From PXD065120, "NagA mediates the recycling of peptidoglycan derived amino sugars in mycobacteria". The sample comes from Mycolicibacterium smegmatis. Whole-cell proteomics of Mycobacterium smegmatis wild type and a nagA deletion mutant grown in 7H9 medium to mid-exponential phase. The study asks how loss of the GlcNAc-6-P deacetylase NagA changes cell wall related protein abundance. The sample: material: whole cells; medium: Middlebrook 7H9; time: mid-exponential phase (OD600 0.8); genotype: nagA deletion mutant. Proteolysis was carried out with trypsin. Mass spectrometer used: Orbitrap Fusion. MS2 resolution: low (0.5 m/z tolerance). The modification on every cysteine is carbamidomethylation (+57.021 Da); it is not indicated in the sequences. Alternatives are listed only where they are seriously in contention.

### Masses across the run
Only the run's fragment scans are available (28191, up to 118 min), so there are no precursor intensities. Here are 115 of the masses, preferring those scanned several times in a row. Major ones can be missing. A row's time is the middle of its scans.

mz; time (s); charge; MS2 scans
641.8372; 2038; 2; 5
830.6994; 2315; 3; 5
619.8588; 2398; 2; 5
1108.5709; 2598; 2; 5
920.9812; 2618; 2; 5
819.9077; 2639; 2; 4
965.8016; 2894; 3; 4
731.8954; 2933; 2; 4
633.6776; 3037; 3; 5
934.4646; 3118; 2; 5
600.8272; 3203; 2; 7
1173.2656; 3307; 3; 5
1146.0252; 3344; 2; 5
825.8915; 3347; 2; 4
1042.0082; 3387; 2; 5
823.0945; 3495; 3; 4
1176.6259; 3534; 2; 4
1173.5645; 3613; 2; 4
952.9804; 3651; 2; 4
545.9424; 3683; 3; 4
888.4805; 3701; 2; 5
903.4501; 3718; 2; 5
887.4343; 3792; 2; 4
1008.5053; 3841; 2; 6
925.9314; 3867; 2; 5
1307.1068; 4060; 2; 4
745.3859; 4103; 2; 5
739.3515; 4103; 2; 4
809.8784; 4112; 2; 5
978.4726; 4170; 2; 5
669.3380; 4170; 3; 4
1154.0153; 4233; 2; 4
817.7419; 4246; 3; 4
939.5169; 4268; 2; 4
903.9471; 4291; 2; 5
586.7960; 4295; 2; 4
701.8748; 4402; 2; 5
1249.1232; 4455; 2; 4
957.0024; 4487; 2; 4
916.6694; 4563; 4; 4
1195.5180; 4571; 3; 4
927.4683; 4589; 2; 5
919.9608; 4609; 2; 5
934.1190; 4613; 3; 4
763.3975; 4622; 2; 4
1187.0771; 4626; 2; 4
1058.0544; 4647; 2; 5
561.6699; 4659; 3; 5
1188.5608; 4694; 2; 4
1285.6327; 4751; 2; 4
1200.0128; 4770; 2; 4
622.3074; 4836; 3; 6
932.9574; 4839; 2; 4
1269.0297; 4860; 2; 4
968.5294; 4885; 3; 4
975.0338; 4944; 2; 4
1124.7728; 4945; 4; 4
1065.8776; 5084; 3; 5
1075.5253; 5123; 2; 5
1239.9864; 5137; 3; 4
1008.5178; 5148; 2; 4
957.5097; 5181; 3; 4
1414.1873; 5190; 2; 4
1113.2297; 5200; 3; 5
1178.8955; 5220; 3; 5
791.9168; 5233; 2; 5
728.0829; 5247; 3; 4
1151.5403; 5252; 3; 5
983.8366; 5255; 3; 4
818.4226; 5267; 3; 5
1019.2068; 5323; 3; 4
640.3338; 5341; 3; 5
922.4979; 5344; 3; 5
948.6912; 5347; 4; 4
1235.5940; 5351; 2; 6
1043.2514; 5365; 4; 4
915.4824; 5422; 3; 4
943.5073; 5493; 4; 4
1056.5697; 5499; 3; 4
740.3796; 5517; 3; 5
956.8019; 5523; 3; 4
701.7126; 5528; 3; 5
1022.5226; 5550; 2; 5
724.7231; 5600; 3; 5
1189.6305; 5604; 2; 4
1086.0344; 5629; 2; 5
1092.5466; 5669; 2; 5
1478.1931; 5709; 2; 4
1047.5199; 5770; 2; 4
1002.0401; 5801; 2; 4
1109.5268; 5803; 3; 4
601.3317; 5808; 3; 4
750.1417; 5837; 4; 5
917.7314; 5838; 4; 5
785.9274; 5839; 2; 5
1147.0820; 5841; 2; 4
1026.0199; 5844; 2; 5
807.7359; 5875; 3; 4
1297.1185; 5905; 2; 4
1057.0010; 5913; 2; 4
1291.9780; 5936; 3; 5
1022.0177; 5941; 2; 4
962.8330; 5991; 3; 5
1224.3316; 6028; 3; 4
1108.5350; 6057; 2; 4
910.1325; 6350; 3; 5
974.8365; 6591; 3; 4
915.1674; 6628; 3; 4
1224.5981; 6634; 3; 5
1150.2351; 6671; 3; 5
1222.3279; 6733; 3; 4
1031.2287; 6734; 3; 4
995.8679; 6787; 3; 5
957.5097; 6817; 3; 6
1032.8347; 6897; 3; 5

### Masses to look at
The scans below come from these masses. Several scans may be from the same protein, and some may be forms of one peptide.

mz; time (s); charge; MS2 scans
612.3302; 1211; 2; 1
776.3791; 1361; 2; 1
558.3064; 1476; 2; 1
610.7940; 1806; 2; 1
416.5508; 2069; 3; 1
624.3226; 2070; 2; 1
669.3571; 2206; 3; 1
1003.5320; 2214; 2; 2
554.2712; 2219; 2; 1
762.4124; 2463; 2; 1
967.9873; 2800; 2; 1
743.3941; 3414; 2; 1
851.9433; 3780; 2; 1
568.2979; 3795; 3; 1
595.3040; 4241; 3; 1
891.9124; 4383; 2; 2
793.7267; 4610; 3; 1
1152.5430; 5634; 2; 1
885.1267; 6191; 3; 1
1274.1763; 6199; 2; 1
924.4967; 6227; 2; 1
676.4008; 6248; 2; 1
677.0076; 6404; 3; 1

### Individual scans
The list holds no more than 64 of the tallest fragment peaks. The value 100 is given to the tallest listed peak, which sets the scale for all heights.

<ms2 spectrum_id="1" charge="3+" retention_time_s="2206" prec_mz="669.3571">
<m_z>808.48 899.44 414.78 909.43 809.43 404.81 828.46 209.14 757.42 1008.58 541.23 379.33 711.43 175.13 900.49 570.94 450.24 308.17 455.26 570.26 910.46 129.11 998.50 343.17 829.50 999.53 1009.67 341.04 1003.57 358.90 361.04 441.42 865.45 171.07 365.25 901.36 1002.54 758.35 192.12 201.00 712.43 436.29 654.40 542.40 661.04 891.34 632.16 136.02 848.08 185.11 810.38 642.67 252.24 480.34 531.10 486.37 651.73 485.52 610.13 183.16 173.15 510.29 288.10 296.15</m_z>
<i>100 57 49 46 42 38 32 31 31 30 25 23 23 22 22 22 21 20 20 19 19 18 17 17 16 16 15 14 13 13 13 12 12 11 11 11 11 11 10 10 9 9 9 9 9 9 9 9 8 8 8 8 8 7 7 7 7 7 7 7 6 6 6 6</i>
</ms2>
ID: AHVATGGYAAVVTPGIGTAHR (99%)
From: Transcription-repair-coupling factor (mfd, A0R3C5)
Labelled peaks: imm Y (136.02), y_1 (175.13), y_3^2 or b_2-NH3 (192.12), b_2 (209.14), b_3 (308.17), y_3-H2O (365.25), b_8^2 or b_4 (379.33), y_8^2 (404.81), b_9^2 (414.78), b_10-H2O^2 (441.42), b_10^2 (450.24), y_9^2 (455.26), b_5 (480.34), y_5 (541.23), y_5 M+1 (542.40), y_6 (654.40), y_7 (711.43), y_7 M+1 (712.43), b_8 (757.42), b_8 M+1 (758.35), y_8 (808.48), y_8 M+1 (809.43), b_9 (828.46), b_9 M+1 (829.50), b_19^2 (848.08), b_10 or y_19^2 (899.44), y_9 (909.43), y_9 M+1 (910.46), b_11 (998.50), y_10 (1008.58), y_10 M+1 (1009.67)

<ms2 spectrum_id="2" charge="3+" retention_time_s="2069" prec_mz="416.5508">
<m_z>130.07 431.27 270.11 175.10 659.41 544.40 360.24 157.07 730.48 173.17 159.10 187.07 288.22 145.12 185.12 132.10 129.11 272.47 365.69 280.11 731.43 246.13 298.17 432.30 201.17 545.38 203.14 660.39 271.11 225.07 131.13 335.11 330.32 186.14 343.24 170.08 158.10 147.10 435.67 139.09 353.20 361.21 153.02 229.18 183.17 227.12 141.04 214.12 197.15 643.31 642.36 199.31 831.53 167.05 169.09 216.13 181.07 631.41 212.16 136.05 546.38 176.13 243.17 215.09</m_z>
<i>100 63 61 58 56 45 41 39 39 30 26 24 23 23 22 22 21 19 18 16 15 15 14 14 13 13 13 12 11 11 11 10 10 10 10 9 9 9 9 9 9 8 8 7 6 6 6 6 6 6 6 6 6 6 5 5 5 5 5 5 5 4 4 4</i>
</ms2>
ID: EWTTADLAGKR (99%)
From: ATP phosphoribosyltransferase (hisG, A0QZX1)
Labelled peaks: y_1-H2O (157.07), imm W (159.10), y_1 (175.10), y_4^2 (216.13), a_2 (288.22), b_2-H2O (298.17), y_6^2 (330.32), y_3-NH3 (343.24), y_3 (360.24), y_3 M+1 (361.21), y_7^2 (365.69), y_4 (431.27), y_4 M+1 (432.30), b_8-H2O^2 (435.67), y_5 (544.40), y_5 M+1 (545.38), y_6-NH3 (642.36), y_6 (659.41), y_6 M+1 (660.39), y_7 (730.48), y_7 M+1 (731.43), y_8 (831.53)

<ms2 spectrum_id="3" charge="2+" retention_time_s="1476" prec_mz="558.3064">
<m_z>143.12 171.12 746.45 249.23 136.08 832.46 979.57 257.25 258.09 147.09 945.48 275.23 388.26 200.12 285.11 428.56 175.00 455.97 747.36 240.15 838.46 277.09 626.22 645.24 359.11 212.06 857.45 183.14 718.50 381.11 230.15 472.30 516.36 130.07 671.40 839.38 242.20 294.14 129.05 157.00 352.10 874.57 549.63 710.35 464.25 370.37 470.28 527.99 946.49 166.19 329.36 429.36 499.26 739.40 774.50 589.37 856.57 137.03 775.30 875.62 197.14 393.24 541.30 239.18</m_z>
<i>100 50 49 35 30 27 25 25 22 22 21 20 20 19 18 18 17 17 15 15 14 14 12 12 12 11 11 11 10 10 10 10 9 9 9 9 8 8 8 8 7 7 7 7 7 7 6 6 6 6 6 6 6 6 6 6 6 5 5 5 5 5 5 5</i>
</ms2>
ID: GIAQTEQIQK (99%)
From: DUF885 domain-containing protein (MSMEI_2924, I7FKZ5)
Labelled peaks: y_1-NH3 (130.07), a_2 (143.12), y_1 (147.09), b_2 (171.12), b_3 (242.20), y_2-H2O (257.25), y_2 (275.23), b_4-H2O (352.10), y_3 (388.26), y_8-H2O^2 (464.25), y_4-NH3 (499.26), y_4 (516.36), y_5 (645.24), b_7-H2O (710.35), y_6 (746.45), y_6 M+1 (747.36), y_7-H2O (856.57), y_7-NH3 (857.45), y_7 (874.57), y_8 (945.48), y_8 M+1 (946.49)

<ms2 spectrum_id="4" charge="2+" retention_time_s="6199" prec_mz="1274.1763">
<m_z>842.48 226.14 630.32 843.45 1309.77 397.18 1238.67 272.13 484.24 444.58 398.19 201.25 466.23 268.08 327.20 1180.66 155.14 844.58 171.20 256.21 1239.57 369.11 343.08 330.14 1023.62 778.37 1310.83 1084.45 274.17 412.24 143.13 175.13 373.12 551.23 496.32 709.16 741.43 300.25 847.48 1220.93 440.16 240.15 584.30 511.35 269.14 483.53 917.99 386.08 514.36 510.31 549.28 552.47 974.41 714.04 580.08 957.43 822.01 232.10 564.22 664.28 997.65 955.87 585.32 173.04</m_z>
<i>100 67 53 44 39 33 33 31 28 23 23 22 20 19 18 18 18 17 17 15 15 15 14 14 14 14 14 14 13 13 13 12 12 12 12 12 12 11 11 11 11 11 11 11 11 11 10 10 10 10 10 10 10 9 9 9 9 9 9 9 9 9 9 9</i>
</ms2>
ID: ATAVTPGLESPTIAPLADPDWVAVR (90%)
From: ATP phosphoribosyltransferase (hisG, A0QZX1)
Labelled peaks: b_2-H2O (155.14), b_2 (173.04), y_1 (175.13), b_3-H2O (226.14), y_2-H2O (256.21), y_2 (274.17), y_3-H2O (327.20), b_4 (343.08), y_5 (630.32), y_7 (842.48), y_7 M+1 (843.45), y_8 (957.43), y_11 or b_13 (1238.67), y_12 or b_14 (1309.77)

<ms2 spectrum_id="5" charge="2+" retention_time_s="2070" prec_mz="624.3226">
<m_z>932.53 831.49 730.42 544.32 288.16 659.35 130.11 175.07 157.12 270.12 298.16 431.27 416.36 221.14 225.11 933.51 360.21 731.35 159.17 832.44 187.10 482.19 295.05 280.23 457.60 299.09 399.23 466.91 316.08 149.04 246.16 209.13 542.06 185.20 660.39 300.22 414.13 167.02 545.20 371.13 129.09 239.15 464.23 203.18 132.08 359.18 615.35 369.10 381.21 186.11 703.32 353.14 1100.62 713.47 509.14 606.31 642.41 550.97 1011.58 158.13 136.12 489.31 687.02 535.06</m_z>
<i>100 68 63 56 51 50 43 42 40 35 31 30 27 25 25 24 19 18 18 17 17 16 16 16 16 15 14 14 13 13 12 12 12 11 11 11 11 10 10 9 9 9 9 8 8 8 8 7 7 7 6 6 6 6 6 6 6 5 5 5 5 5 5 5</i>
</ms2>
Same neutral mass as scan 2, in a different charge state and at about the same time. Recurring here: scan 2's y_1, y_3, y_4, y_5, y_6, y_7 and y_8.
ID: EWTTADLAGKR (99%)
From: ATP phosphoribosyltransferase (hisG, A0QZX1)
Labelled peaks: y_1-H2O (157.12), imm W (159.17), y_1 (175.07), a_2 (288.16), b_2-H2O (298.16), b_2 (316.08), y_3 (360.21), b_3-H2O (399.23), y_8^2 (416.36), y_4 (431.27), y_9^2 (466.91), y_5 (544.32), y_5 M+1 (545.20), y_10-H2O^2 (550.97), parent-H2O^2 (615.35), y_6-NH3 (642.41), y_6 (659.35), y_6 M+1 (660.39), y_7-NH3 (713.47), y_7 (730.42), y_7 M+1 (731.35), y_8 (831.49), y_8 M+1 (832.44), y_9 (932.53), y_9 M+1 (933.51), y_10-H2O (1100.62)

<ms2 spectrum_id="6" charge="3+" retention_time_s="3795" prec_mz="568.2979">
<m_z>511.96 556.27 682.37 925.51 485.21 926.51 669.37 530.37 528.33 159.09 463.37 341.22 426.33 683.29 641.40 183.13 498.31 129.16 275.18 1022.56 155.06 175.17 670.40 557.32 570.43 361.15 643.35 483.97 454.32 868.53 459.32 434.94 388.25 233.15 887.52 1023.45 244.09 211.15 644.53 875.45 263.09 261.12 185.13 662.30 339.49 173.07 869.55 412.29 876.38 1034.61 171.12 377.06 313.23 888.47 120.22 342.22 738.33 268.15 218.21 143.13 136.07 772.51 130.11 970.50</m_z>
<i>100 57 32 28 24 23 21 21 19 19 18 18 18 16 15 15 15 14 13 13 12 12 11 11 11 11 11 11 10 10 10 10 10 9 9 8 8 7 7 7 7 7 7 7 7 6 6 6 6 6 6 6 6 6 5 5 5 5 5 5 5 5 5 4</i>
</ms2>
ID: RDVNAIM(ox)DEIAAIGAK (99%)
From: ATP phosphoribosyltransferase (hisG, A0QZX1)
Labelled peaks: y_2 (218.21), a_2 (244.09), y_3 (275.18), y_4 (388.25), y_5 (459.32), b_4 (485.21), a_5 (528.33), y_6 (530.37), b_5 (556.27), b_5 M+1 (557.32), a_6 (641.40), y_7 (643.35), b_6 (669.37), b_6 M+1 (670.40), y_8 (772.51), y_9 (887.52), y_9 M+1 (888.47), y_10 (1034.61)

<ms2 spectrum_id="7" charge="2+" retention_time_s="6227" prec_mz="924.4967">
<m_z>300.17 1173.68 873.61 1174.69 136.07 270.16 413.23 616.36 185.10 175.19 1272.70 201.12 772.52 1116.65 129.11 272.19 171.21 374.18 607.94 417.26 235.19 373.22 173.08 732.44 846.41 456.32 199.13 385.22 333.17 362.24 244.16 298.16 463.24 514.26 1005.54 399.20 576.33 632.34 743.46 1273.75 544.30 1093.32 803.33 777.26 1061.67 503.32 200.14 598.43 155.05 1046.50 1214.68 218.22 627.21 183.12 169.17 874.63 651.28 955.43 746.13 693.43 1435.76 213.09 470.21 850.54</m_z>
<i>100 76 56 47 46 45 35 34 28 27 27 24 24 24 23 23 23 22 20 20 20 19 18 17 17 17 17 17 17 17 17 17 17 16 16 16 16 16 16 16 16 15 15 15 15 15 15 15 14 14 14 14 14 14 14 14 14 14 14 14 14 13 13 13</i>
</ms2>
ID: DIAIYVGSGQLDLGITGR (99%)
From: ATP phosphoribosyltransferase (hisG, A0QZX1)
Labelled peaks: imm Y (136.07), y_1 (175.19), a_2 (201.12), a_3 (272.19), b_3 (300.17), y_3 (333.17), a_4 (385.22), b_4 (413.23), y_5 (503.32), b_5 (576.33), y_6-H2O (598.43), y_6 (616.36), b_7 (732.44), y_11 (1116.65), y_12 (1173.68), y_12 M+1 (1174.69), b_12-H2O (1214.68), y_13 (1272.70), y_13 M+1 (1273.75), y_14 (1435.76)

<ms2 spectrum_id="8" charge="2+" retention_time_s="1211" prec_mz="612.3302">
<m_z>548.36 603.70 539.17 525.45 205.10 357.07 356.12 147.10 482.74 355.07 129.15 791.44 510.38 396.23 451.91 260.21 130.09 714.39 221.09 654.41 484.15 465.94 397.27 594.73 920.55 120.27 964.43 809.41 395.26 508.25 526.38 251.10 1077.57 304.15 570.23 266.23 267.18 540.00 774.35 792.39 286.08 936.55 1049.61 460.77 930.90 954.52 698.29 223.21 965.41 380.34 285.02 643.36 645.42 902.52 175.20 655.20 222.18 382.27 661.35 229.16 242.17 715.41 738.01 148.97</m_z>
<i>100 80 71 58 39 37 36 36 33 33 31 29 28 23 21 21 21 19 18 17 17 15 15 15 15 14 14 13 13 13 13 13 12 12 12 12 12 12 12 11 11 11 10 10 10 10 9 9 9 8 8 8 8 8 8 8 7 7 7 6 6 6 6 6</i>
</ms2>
ID: FGVEHKEHIK (99%)
From: Transcription-repair-coupling factor (mfd, A0R3C5)
Labelled peaks: y_1-H2O (129.15), y_1 (147.10), b_2 (205.10), y_2-H2O (242.17), y_2 (260.21), b_3-H2O (286.08), b_3 (304.15), y_6^2 (396.23), y_3 (397.27), y_7^2 (460.77), b_8^2 (482.74), y_4-H2O (508.25), y_8^2 (510.38), y_9^2 or b_9^2 (539.17), b_5 (570.23), parent-H2O^2 (603.70), y_5 (654.41), b_6 (698.29), y_6 (791.44), y_6 M+1 (792.39), b_7-H2O (809.41), y_7-H2O (902.52), y_7 (920.55), b_8 (964.43), b_8 M+1 (965.41), a_9 (1049.61), b_9 (1077.57)

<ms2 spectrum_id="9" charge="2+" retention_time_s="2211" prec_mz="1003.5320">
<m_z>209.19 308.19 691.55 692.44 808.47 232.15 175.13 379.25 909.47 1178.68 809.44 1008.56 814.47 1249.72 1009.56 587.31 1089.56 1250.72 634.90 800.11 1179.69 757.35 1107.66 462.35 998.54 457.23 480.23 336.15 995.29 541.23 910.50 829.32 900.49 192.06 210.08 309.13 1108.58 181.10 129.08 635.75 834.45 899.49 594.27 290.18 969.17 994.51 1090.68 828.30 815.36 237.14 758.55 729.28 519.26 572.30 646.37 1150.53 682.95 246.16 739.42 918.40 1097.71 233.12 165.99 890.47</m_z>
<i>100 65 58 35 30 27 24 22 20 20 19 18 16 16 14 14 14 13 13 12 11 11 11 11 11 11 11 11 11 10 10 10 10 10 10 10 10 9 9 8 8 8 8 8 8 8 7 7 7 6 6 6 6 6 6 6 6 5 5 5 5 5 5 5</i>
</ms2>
The same neutral mass as scan 1, in a different charge state and at about the same time. The peaks in common include that scan's b_8, b_9, b_11, y_1, y_5, y_8, y_9 and y_10.
ID: AHVATGGYAAVVTPGIGTAHR (99%)
From: Transcription-repair-coupling factor (mfd, A0R3C5)
Labelled peaks: y_1 (175.13), a_2 (181.10), b_2-NH3 (192.06), b_2 (209.19), b_3-H2O (290.18), b_3 (308.19), b_4 (379.25), b_5-H2O (462.35), b_5 (480.23), b_6-H2O (519.26), y_5 (541.23), b_7 (594.27), a_8 (729.28), b_8-H2O (739.42), b_8 (757.35), y_8 (808.47), y_8 M+1 (809.44), y_17^2 (814.47), b_9 (828.30), y_19-H2O^2 (890.47), b_10 (899.49), y_9 (909.47), y_9 M+1 (910.50), parent-H2O^2 (994.51), b_11 (998.54), y_10 (1008.56), y_10 M+1 (1009.56), b_12 (1097.71), y_11 (1107.66), y_11 M+1 (1108.58), y_12 (1178.68), y_12 M+1 (1179.69), y_13 (1249.72), y_13 M+1 (1250.72)

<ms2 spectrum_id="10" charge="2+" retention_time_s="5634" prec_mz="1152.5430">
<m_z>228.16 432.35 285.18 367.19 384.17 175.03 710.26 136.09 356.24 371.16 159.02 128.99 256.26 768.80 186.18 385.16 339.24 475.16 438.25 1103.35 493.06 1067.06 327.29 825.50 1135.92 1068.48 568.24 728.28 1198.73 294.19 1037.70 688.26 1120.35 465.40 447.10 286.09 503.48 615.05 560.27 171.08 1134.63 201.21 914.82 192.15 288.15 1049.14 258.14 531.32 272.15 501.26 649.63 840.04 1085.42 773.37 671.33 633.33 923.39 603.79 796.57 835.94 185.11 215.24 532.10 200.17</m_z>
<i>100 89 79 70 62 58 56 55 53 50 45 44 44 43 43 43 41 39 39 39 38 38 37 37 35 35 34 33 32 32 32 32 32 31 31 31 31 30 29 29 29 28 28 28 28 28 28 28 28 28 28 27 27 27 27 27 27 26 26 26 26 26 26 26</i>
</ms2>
ID: VQGVVFGQQYLM(ox)LDYDCPR (99%)
From: ATP phosphoribosyltransferase (hisG, A0QZX1)
Labelled peaks: imm Y (136.09), y_1 (175.03), a_2 (200.17), b_2 (228.16), y_2 (272.15), b_3 (285.18), b_4-NH3 (367.19), b_4 (384.17), y_3 (432.35), b_5-H2O (465.40), y_5 (710.26), y_6 (825.50), y_8 (1085.42), y_18^2 (1103.35), y_9 (1198.73)

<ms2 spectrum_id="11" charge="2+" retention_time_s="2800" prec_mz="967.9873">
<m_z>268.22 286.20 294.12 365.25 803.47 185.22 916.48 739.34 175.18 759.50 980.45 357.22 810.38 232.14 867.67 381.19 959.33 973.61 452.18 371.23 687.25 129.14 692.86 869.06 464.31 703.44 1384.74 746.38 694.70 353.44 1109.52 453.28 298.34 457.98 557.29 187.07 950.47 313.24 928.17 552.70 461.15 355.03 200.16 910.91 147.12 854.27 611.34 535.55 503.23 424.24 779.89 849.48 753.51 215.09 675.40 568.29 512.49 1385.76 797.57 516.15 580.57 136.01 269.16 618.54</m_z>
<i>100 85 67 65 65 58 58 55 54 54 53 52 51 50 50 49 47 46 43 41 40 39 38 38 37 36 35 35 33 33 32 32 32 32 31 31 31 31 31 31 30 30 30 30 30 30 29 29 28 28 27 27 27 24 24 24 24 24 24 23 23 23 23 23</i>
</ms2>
ID: LATIAQNNELGAGM(ox)AVAM(ox)K (99%)
From: Transcription-repair-coupling factor (mfd, A0R3C5)
Labelled peaks: y_1-H2O (129.14), y_1 (147.12), b_2 (185.22), b_3-H2O (268.22), b_3 (286.20), y_2 (294.12), y_3 (365.25), b_4-H2O (381.19), y_4 (464.31), y_7 (739.34), y_8 (810.38), parent-H2O^2 (959.33), y_10 (980.45), y_11 (1109.52)

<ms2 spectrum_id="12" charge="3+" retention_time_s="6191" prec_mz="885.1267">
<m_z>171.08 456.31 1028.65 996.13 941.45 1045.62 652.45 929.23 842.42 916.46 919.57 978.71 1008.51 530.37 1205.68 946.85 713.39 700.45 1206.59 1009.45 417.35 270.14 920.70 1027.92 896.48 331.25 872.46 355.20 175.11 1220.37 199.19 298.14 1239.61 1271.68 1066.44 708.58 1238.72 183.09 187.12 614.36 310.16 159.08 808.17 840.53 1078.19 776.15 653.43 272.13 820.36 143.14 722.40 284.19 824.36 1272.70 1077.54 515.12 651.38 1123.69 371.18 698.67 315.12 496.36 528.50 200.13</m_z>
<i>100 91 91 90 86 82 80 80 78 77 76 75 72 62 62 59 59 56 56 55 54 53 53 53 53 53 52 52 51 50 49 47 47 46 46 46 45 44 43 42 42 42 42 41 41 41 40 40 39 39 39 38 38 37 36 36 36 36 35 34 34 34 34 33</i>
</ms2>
ID: TLGLHNLVAFGDPLCESEAVLIER (99%)
From: ATP phosphoribosyltransferase (hisG, A0QZX1)
Labelled peaks: y_1 (175.11), a_2 (187.12), b_3 (272.13), y_3 (417.35), y_4 (530.37), y_6 (700.45), y_12^2 (708.58), y_8 (916.46), b_9 (919.57), b_9 M+1 (920.70), y_9 (1045.62), y_19^2 (1066.44), b_11 (1123.69), y_10 (1205.68), y_10 M+1 (1206.59), y_22^2 (1220.37), b_12 (1238.72)

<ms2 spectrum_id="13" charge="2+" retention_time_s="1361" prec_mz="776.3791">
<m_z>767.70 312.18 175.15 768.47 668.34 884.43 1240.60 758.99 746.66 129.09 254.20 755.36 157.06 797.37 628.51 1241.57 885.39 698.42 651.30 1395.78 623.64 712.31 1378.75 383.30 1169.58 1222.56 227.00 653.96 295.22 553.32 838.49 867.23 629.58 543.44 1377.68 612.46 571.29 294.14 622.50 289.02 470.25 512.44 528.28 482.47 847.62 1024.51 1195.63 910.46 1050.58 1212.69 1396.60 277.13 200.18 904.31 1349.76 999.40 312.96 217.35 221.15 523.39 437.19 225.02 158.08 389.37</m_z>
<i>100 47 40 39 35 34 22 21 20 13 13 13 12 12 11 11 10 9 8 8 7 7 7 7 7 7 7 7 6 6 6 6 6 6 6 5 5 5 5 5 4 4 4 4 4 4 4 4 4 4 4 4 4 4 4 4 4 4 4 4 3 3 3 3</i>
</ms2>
ID: RPEVADEINSEHR (99%)
From: Glycerol-3-phosphate dehydrogenase [NAD(P)+] (gpsA, A0QUZ5)
Labelled peaks: a_1 (129.09), y_1-H2O (157.06), y_1 (175.15), b_2 (254.20), y_2-H2O (294.14), y_2-NH3 (295.22), y_2 (312.18), b_3 (383.30), y_4 (528.28), b_5 (553.32), b_6-NH3 (651.30), b_6 (668.34), y_12^2 (698.42), y_6 (755.36), parent-H2O^2 (767.70), b_7 (797.37), y_7 (884.43), y_7 M+1 (885.39), b_8 (910.46), y_8 (999.40), b_9 (1024.51), y_10 (1169.58), a_11 (1212.69), b_11-H2O (1222.56), b_11 (1240.60), b_11 M+1 (1241.57), a_12 (1349.76), y_12 (1395.78), y_12 M+1 (1396.60)

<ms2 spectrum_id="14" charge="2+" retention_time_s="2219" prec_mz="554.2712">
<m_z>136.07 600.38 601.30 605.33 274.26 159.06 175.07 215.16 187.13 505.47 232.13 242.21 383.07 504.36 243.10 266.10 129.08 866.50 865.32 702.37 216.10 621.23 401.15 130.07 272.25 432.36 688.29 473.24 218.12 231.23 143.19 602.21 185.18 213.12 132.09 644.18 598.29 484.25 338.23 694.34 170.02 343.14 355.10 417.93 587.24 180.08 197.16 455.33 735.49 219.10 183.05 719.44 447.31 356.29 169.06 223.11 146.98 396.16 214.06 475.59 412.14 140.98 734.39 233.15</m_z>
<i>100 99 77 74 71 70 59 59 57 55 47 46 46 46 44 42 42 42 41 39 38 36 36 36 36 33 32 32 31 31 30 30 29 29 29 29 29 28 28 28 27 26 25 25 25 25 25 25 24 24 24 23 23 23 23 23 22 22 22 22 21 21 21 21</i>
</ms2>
ID: ELLM(ox)TDDVR (99%)
From: Transcription-repair-coupling factor (mfd, A0R3C5)
Labelled peaks: y_1 (175.07), a_2 (215.16), y_2 (274.26), b_3-H2O (338.23), y_4 (504.36), y_5 (605.33), b_6 (719.44), y_6-H2O (734.39), y_7 (865.32)

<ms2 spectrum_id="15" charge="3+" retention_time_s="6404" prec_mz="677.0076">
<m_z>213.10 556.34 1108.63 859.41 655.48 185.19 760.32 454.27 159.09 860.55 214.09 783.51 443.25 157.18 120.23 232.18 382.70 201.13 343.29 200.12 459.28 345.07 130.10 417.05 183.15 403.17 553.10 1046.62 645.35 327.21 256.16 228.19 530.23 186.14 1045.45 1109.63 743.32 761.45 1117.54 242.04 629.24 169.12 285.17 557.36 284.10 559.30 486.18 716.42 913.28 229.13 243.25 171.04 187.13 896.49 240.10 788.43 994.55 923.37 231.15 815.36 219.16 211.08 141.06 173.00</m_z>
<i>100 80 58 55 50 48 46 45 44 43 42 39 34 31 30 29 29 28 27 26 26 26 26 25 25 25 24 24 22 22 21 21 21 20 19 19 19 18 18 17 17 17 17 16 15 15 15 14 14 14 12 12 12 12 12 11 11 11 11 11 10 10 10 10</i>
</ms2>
ID: LAAAADDDAVASVVDELIDR (99%)
From: Transcription-repair-coupling factor (mfd, A0R3C5)
Labelled peaks: a_2 or y_1-H2O (157.18), b_2 (185.19), a_3 (228.19), b_3 (256.16), b_4 (327.21), y_3 (403.17), y_10^2 (559.30), y_5 (645.35), b_8 (743.32), y_6 (760.32), y_6 M+1 (761.45), y_7 (859.41), b_10 (913.28), y_18^2 (923.37), y_9 (1045.45)

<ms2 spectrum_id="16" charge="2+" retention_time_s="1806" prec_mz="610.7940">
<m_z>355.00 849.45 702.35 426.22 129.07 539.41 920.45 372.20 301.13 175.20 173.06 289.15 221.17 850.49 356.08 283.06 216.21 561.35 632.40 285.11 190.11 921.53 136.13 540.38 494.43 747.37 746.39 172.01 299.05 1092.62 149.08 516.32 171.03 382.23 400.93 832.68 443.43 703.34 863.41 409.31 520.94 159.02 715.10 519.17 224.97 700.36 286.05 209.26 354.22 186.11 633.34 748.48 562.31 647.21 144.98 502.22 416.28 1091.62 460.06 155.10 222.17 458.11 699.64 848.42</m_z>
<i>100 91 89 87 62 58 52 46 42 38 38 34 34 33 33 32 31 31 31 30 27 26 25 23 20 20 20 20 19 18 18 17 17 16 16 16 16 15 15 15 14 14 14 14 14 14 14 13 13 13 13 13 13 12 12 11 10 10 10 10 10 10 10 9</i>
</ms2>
ID: DGQAFYIHNR (99%)
From: Transcription-repair-coupling factor (mfd, A0R3C5)
Labelled peaks: imm Y (136.13), a_2 (144.98), b_2-H2O (155.10), b_2 (173.06), y_1 (175.20), b_3-H2O (283.06), y_2 (289.15), b_3 (301.13), b_4-H2O (354.22), b_4 (372.20), y_3 (426.22), b_5-NH3 (502.22), b_5 (519.17), y_4 (539.41), y_4 M+1 (540.38), y_5 (702.35), y_5 M+1 (703.34), y_6 (849.45), y_6 M+1 (850.49), y_7 (920.45), y_7 M+1 (921.53)

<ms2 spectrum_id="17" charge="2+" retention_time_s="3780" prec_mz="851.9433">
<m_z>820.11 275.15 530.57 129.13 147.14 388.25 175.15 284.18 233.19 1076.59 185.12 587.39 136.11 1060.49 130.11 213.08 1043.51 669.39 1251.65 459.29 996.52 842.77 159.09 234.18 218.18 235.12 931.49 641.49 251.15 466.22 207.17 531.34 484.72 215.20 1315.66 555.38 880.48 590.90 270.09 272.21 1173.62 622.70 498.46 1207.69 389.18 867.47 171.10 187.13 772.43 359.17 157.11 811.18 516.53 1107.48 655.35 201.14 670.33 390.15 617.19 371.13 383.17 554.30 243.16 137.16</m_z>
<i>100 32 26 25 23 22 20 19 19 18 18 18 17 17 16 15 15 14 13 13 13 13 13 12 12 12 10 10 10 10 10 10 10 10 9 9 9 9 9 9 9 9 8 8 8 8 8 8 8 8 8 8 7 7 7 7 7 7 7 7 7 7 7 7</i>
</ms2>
The same neutral mass as scan 6, at another charge and at about the same time. The peaks in common include that scan's b_6, y_2, y_3, y_4, y_5 and y_8.
ID: RDVNAIM(ox)DEIAAIGAK (99%)
From: ATP phosphoribosyltransferase (hisG, A0QZX1)
Labelled peaks: a_1 or y_1-H2O (129.13), y_1 (147.14), y_2-NH3 (201.14), y_2 (218.18), b_2 (272.21), y_3 (275.15), b_3 (371.13), y_4 (388.25), y_4 M+1 (389.18), y_5 (459.29), b_8^2 (466.22), b_10^2 (587.39), b_6 (669.39), b_6 M+1 (670.33), y_8 (772.43), b_8 (931.49), b_9-NH3 (1043.51), b_9 (1060.49), b_10 (1173.62), b_12 (1315.66)

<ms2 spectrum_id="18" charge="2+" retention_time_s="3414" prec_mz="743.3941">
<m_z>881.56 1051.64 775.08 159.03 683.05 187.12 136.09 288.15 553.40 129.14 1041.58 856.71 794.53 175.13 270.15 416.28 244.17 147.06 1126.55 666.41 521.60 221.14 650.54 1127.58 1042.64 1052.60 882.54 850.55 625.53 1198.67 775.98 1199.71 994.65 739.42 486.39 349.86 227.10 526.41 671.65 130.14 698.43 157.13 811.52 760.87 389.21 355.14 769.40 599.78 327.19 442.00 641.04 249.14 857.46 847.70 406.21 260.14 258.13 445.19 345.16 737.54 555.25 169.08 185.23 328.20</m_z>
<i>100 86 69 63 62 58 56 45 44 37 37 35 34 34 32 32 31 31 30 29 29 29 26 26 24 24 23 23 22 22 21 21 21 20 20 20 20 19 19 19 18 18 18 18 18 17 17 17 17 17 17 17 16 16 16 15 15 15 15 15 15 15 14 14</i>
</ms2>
ID: ADTFGLSQLHQLR (99%)
From: Transcription-repair-coupling factor (mfd, A0R3C5)
Labelled peaks: y_1-H2O (157.13), a_2 (159.03), b_2-H2O (169.08), y_1 (175.13), b_2 (187.12), a_3 (260.14), b_3-H2O or y_2-H2O (270.15), b_3 or y_2 (288.15), y_3 (416.28), y_9^2 (526.41), y_4 (553.40), y_10^2 or b_11^2 (599.78), y_11^2 (650.54), y_5 (666.41), y_6 (794.53), y_7 (881.56), y_7 M+1 (882.54), y_8 (994.65), y_9 (1051.64), y_9 M+1 (1052.60), y_10 (1198.67), y_10 M+1 (1199.71)

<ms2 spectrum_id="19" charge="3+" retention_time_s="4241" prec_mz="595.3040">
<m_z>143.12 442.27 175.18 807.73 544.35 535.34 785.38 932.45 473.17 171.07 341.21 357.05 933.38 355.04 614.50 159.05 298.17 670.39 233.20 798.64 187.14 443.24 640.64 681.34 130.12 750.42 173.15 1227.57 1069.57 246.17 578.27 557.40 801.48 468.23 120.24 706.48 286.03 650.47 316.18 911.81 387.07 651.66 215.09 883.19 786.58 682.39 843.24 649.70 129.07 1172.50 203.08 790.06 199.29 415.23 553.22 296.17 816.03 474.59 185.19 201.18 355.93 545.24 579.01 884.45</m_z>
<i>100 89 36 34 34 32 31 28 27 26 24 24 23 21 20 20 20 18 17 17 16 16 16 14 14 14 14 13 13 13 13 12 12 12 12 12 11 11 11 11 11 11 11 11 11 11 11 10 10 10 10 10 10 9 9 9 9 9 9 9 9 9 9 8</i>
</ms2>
ID: AVDSLAGTHFDIDGPLR (99%)
From: DUF885 domain-containing protein (MSMEI_2924, I7FKZ5)
Labelled peaks: a_2 (143.12), b_2 (171.07), y_1 (175.18), b_3 (286.03), y_4 (442.27), y_4 M+1 (443.24), b_5-H2O (468.23), y_9^2 (535.34), y_5 (557.40), y_11^2 or b_12^2 (614.50), y_12^2 (649.70), y_6 (670.39), y_13^2 (706.48), y_7 (785.38), y_15^2 (807.73), y_8 (932.45), y_9 (1069.57), y_11 or b_12 (1227.57)

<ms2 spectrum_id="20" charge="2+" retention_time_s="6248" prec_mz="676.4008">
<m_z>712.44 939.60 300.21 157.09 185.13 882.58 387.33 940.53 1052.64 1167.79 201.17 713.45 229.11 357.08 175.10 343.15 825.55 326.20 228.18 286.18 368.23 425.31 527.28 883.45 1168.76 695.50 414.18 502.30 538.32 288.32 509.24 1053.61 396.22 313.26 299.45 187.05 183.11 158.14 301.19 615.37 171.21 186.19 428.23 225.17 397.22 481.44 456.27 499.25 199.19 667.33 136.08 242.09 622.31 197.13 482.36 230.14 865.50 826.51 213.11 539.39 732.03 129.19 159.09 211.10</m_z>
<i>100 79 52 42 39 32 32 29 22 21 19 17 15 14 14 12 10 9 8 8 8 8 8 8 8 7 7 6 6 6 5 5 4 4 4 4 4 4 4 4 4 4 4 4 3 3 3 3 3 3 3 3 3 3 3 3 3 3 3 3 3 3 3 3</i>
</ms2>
ID: ALDLGGLPLDVLR (99%)
From: DUF885 domain-containing protein (MSMEI_2924, I7FKZ5)
Labelled peaks: a_2 or y_1-H2O (157.09), y_1 (175.10), b_2 (185.13), y_2 (288.32), b_3 (300.21), y_6^2 (357.08), y_3 (387.33), y_4 (502.30), b_6-H2O (509.24), b_6 (527.28), y_5 (615.37), b_7-H2O (622.31), y_6-NH3 (695.50), y_6 (712.44), y_6 M+1 (713.45), y_7 (825.55), y_7 M+1 (826.51), y_8-NH3 (865.50), y_8 (882.58), y_8 M+1 (883.45), y_9 (939.60), y_9 M+1 (940.53), y_10 (1052.64), y_10 M+1 (1053.61), y_11 (1167.79), y_11 M+1 (1168.76)

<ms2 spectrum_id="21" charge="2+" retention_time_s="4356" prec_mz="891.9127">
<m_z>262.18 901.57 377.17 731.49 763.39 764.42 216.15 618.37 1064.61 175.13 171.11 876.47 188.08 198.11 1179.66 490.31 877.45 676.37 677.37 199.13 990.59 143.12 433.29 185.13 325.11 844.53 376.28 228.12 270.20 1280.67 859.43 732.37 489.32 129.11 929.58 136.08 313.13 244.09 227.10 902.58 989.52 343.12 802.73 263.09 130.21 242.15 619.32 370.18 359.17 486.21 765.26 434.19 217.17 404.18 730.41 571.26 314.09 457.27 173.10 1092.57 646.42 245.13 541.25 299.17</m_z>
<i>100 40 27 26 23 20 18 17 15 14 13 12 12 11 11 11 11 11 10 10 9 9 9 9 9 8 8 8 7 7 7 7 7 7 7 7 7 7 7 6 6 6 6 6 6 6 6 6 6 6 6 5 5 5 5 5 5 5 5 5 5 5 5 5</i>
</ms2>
ID: (ac)-MMAGLADWFLTAEER (90%)
From: Phospholipase D family protein (MSMEG_0375, A0QPF0)
Labelled peaks: y_1 (175.13), b_3 (376.28), y_3 or b_4 (433.29), y_4-H2O (486.21)

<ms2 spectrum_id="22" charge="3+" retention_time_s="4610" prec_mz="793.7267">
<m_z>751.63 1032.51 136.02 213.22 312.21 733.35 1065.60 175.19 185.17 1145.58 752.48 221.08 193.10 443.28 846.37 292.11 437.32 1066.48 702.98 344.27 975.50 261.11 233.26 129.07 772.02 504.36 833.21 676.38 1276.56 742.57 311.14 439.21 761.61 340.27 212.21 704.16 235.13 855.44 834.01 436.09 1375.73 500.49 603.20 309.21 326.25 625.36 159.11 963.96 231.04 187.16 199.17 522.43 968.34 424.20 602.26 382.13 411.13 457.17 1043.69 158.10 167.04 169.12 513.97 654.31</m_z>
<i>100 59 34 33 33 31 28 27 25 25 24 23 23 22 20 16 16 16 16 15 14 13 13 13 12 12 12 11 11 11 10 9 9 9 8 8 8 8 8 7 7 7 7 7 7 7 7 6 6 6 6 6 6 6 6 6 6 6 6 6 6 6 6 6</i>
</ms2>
ID: GYAYFLYPPNKPLTETAYDR (99%)
From: Transcription-repair-coupling factor (mfd, A0R3C5)
Labelled peaks: imm Y (136.02), y_1-NH3 (158.10), y_1 (175.19), a_2 (193.10), b_2 (221.08), b_3 (292.11), b_5 (602.26), y_5 (625.36), y_11^2 (654.31), y_12^2 (702.98), y_13-H2O^2 (742.57), y_13^2 (751.63), y_14^2 (833.21), y_7 (855.44), b_17^2 (963.96), b_8 (975.50), y_9 (1065.60), y_9 M+1 (1066.48)

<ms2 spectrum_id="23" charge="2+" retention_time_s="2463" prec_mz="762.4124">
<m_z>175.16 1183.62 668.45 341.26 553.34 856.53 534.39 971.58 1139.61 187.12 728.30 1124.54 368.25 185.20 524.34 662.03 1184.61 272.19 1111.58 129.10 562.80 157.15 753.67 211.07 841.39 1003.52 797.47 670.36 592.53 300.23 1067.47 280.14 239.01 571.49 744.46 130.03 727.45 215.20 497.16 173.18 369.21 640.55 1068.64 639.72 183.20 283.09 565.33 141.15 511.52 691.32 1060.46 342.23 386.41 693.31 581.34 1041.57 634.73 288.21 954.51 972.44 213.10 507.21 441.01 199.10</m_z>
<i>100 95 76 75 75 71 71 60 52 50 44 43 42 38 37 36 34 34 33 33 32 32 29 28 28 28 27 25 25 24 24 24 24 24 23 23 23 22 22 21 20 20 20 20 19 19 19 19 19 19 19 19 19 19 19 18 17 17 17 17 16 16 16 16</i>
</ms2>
ID: LARPDDETLGAPLR (99%)
From: Transcription-repair-coupling factor (mfd, A0R3C5)
Labelled peaks: a_2 or y_1-H2O (157.15), y_1 (175.16), b_2 (185.20), y_2 (288.21), b_3 (341.26), y_3-NH3 (368.25), b_5 (553.34), y_11^2 (592.53), b_6 (668.45), y_12^2 (670.36), y_7 (727.45), parent-H2O^2 (753.67), b_7 (797.47), y_8 (856.53), y_9-NH3 (954.51), y_9 (971.58), y_9 M+1 (972.44), b_11 (1139.61), y_11 (1183.62), y_11 M+1 (1184.61)

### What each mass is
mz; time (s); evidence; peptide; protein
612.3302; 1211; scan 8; FGVEHKEHIK; mfd
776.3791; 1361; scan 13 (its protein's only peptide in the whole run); RPEVADEINSEHR; gpsA (rests on one peptide)
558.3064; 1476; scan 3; GIAQTEQIQK; DUF885 domain-containing protein (I7FKZ5)
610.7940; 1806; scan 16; DGQAFYIHNR; mfd
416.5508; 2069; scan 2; EWTTADLAGKR; hisG
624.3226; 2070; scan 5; EWTTADLAGKR; hisG
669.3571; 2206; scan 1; AHVATGGYAAVVTPGIGTAHR; mfd
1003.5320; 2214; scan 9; AHVATGGYAAVVTPGIGTAHR; mfd
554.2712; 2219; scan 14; ELLM(ox)TDDVR; mfd
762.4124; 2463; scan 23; LARPDDETLGAPLR; mfd
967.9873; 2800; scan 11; LATIAQNNELGAGM(ox)AVAM(ox)K; mfd
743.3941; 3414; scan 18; ADTFGLSQLHQLR; mfd
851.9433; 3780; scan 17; RDVNAIM(ox)DEIAAIGAK; hisG
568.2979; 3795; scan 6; RDVNAIM(ox)DEIAAIGAK; hisG
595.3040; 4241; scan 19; AVDSLAGTHFDIDGPLR; DUF885 domain-containing protein (I7FKZ5)
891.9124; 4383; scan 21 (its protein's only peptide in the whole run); (ac)-MMAGLADWFLTAEER; Phospholipase D family protein (A0QPF0) (rests on one peptide)
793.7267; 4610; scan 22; GYAYFLYPPNKPLTETAYDR; mfd
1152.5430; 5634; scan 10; VQGVVFGQQYLM(ox)LDYDCPR; hisG
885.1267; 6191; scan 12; TLGLHNLVAFGDPLCESEAVLIER; hisG
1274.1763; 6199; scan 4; ATAVTPGLESPTIAPLADPDWVAVR; hisG
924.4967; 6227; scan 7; DIAIYVGSGQLDLGITGR; hisG
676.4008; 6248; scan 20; ALDLGGLPLDVLR; DUF885 domain-containing protein (I7FKZ5)
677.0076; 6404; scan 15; LAAAADDDAVASVVDELIDR; mfd

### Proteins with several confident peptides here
- Scans 1, 8, 9, 11, 14, 15, 16, 18, 22 and 23: 9 peptides of Transcription-repair-coupling factor (mfd, A0R3C5). These scans cover residues 118-131, 244-252, 417-437, 776-785, 851-860, 930-942, 952-990 and 1074-1093 of its 1215 residues.
- Scans 2, 4, 5, 6, 7, 10, 12 and 17: 6 peptides of ATP phosphoribosyltransferase (hisG, A0QZX1). These scans cover residues 56-73, 105-115, 165-188, 207-225, 231-255 and 261-276 of its 288 residues.
- Scans 3, 19 and 20: 3 peptides of DUF885 domain-containing protein (MSMEI_2924, I7FKZ5). These scans cover residues 175-184, 316-332 and 537-549 of its 554 residues.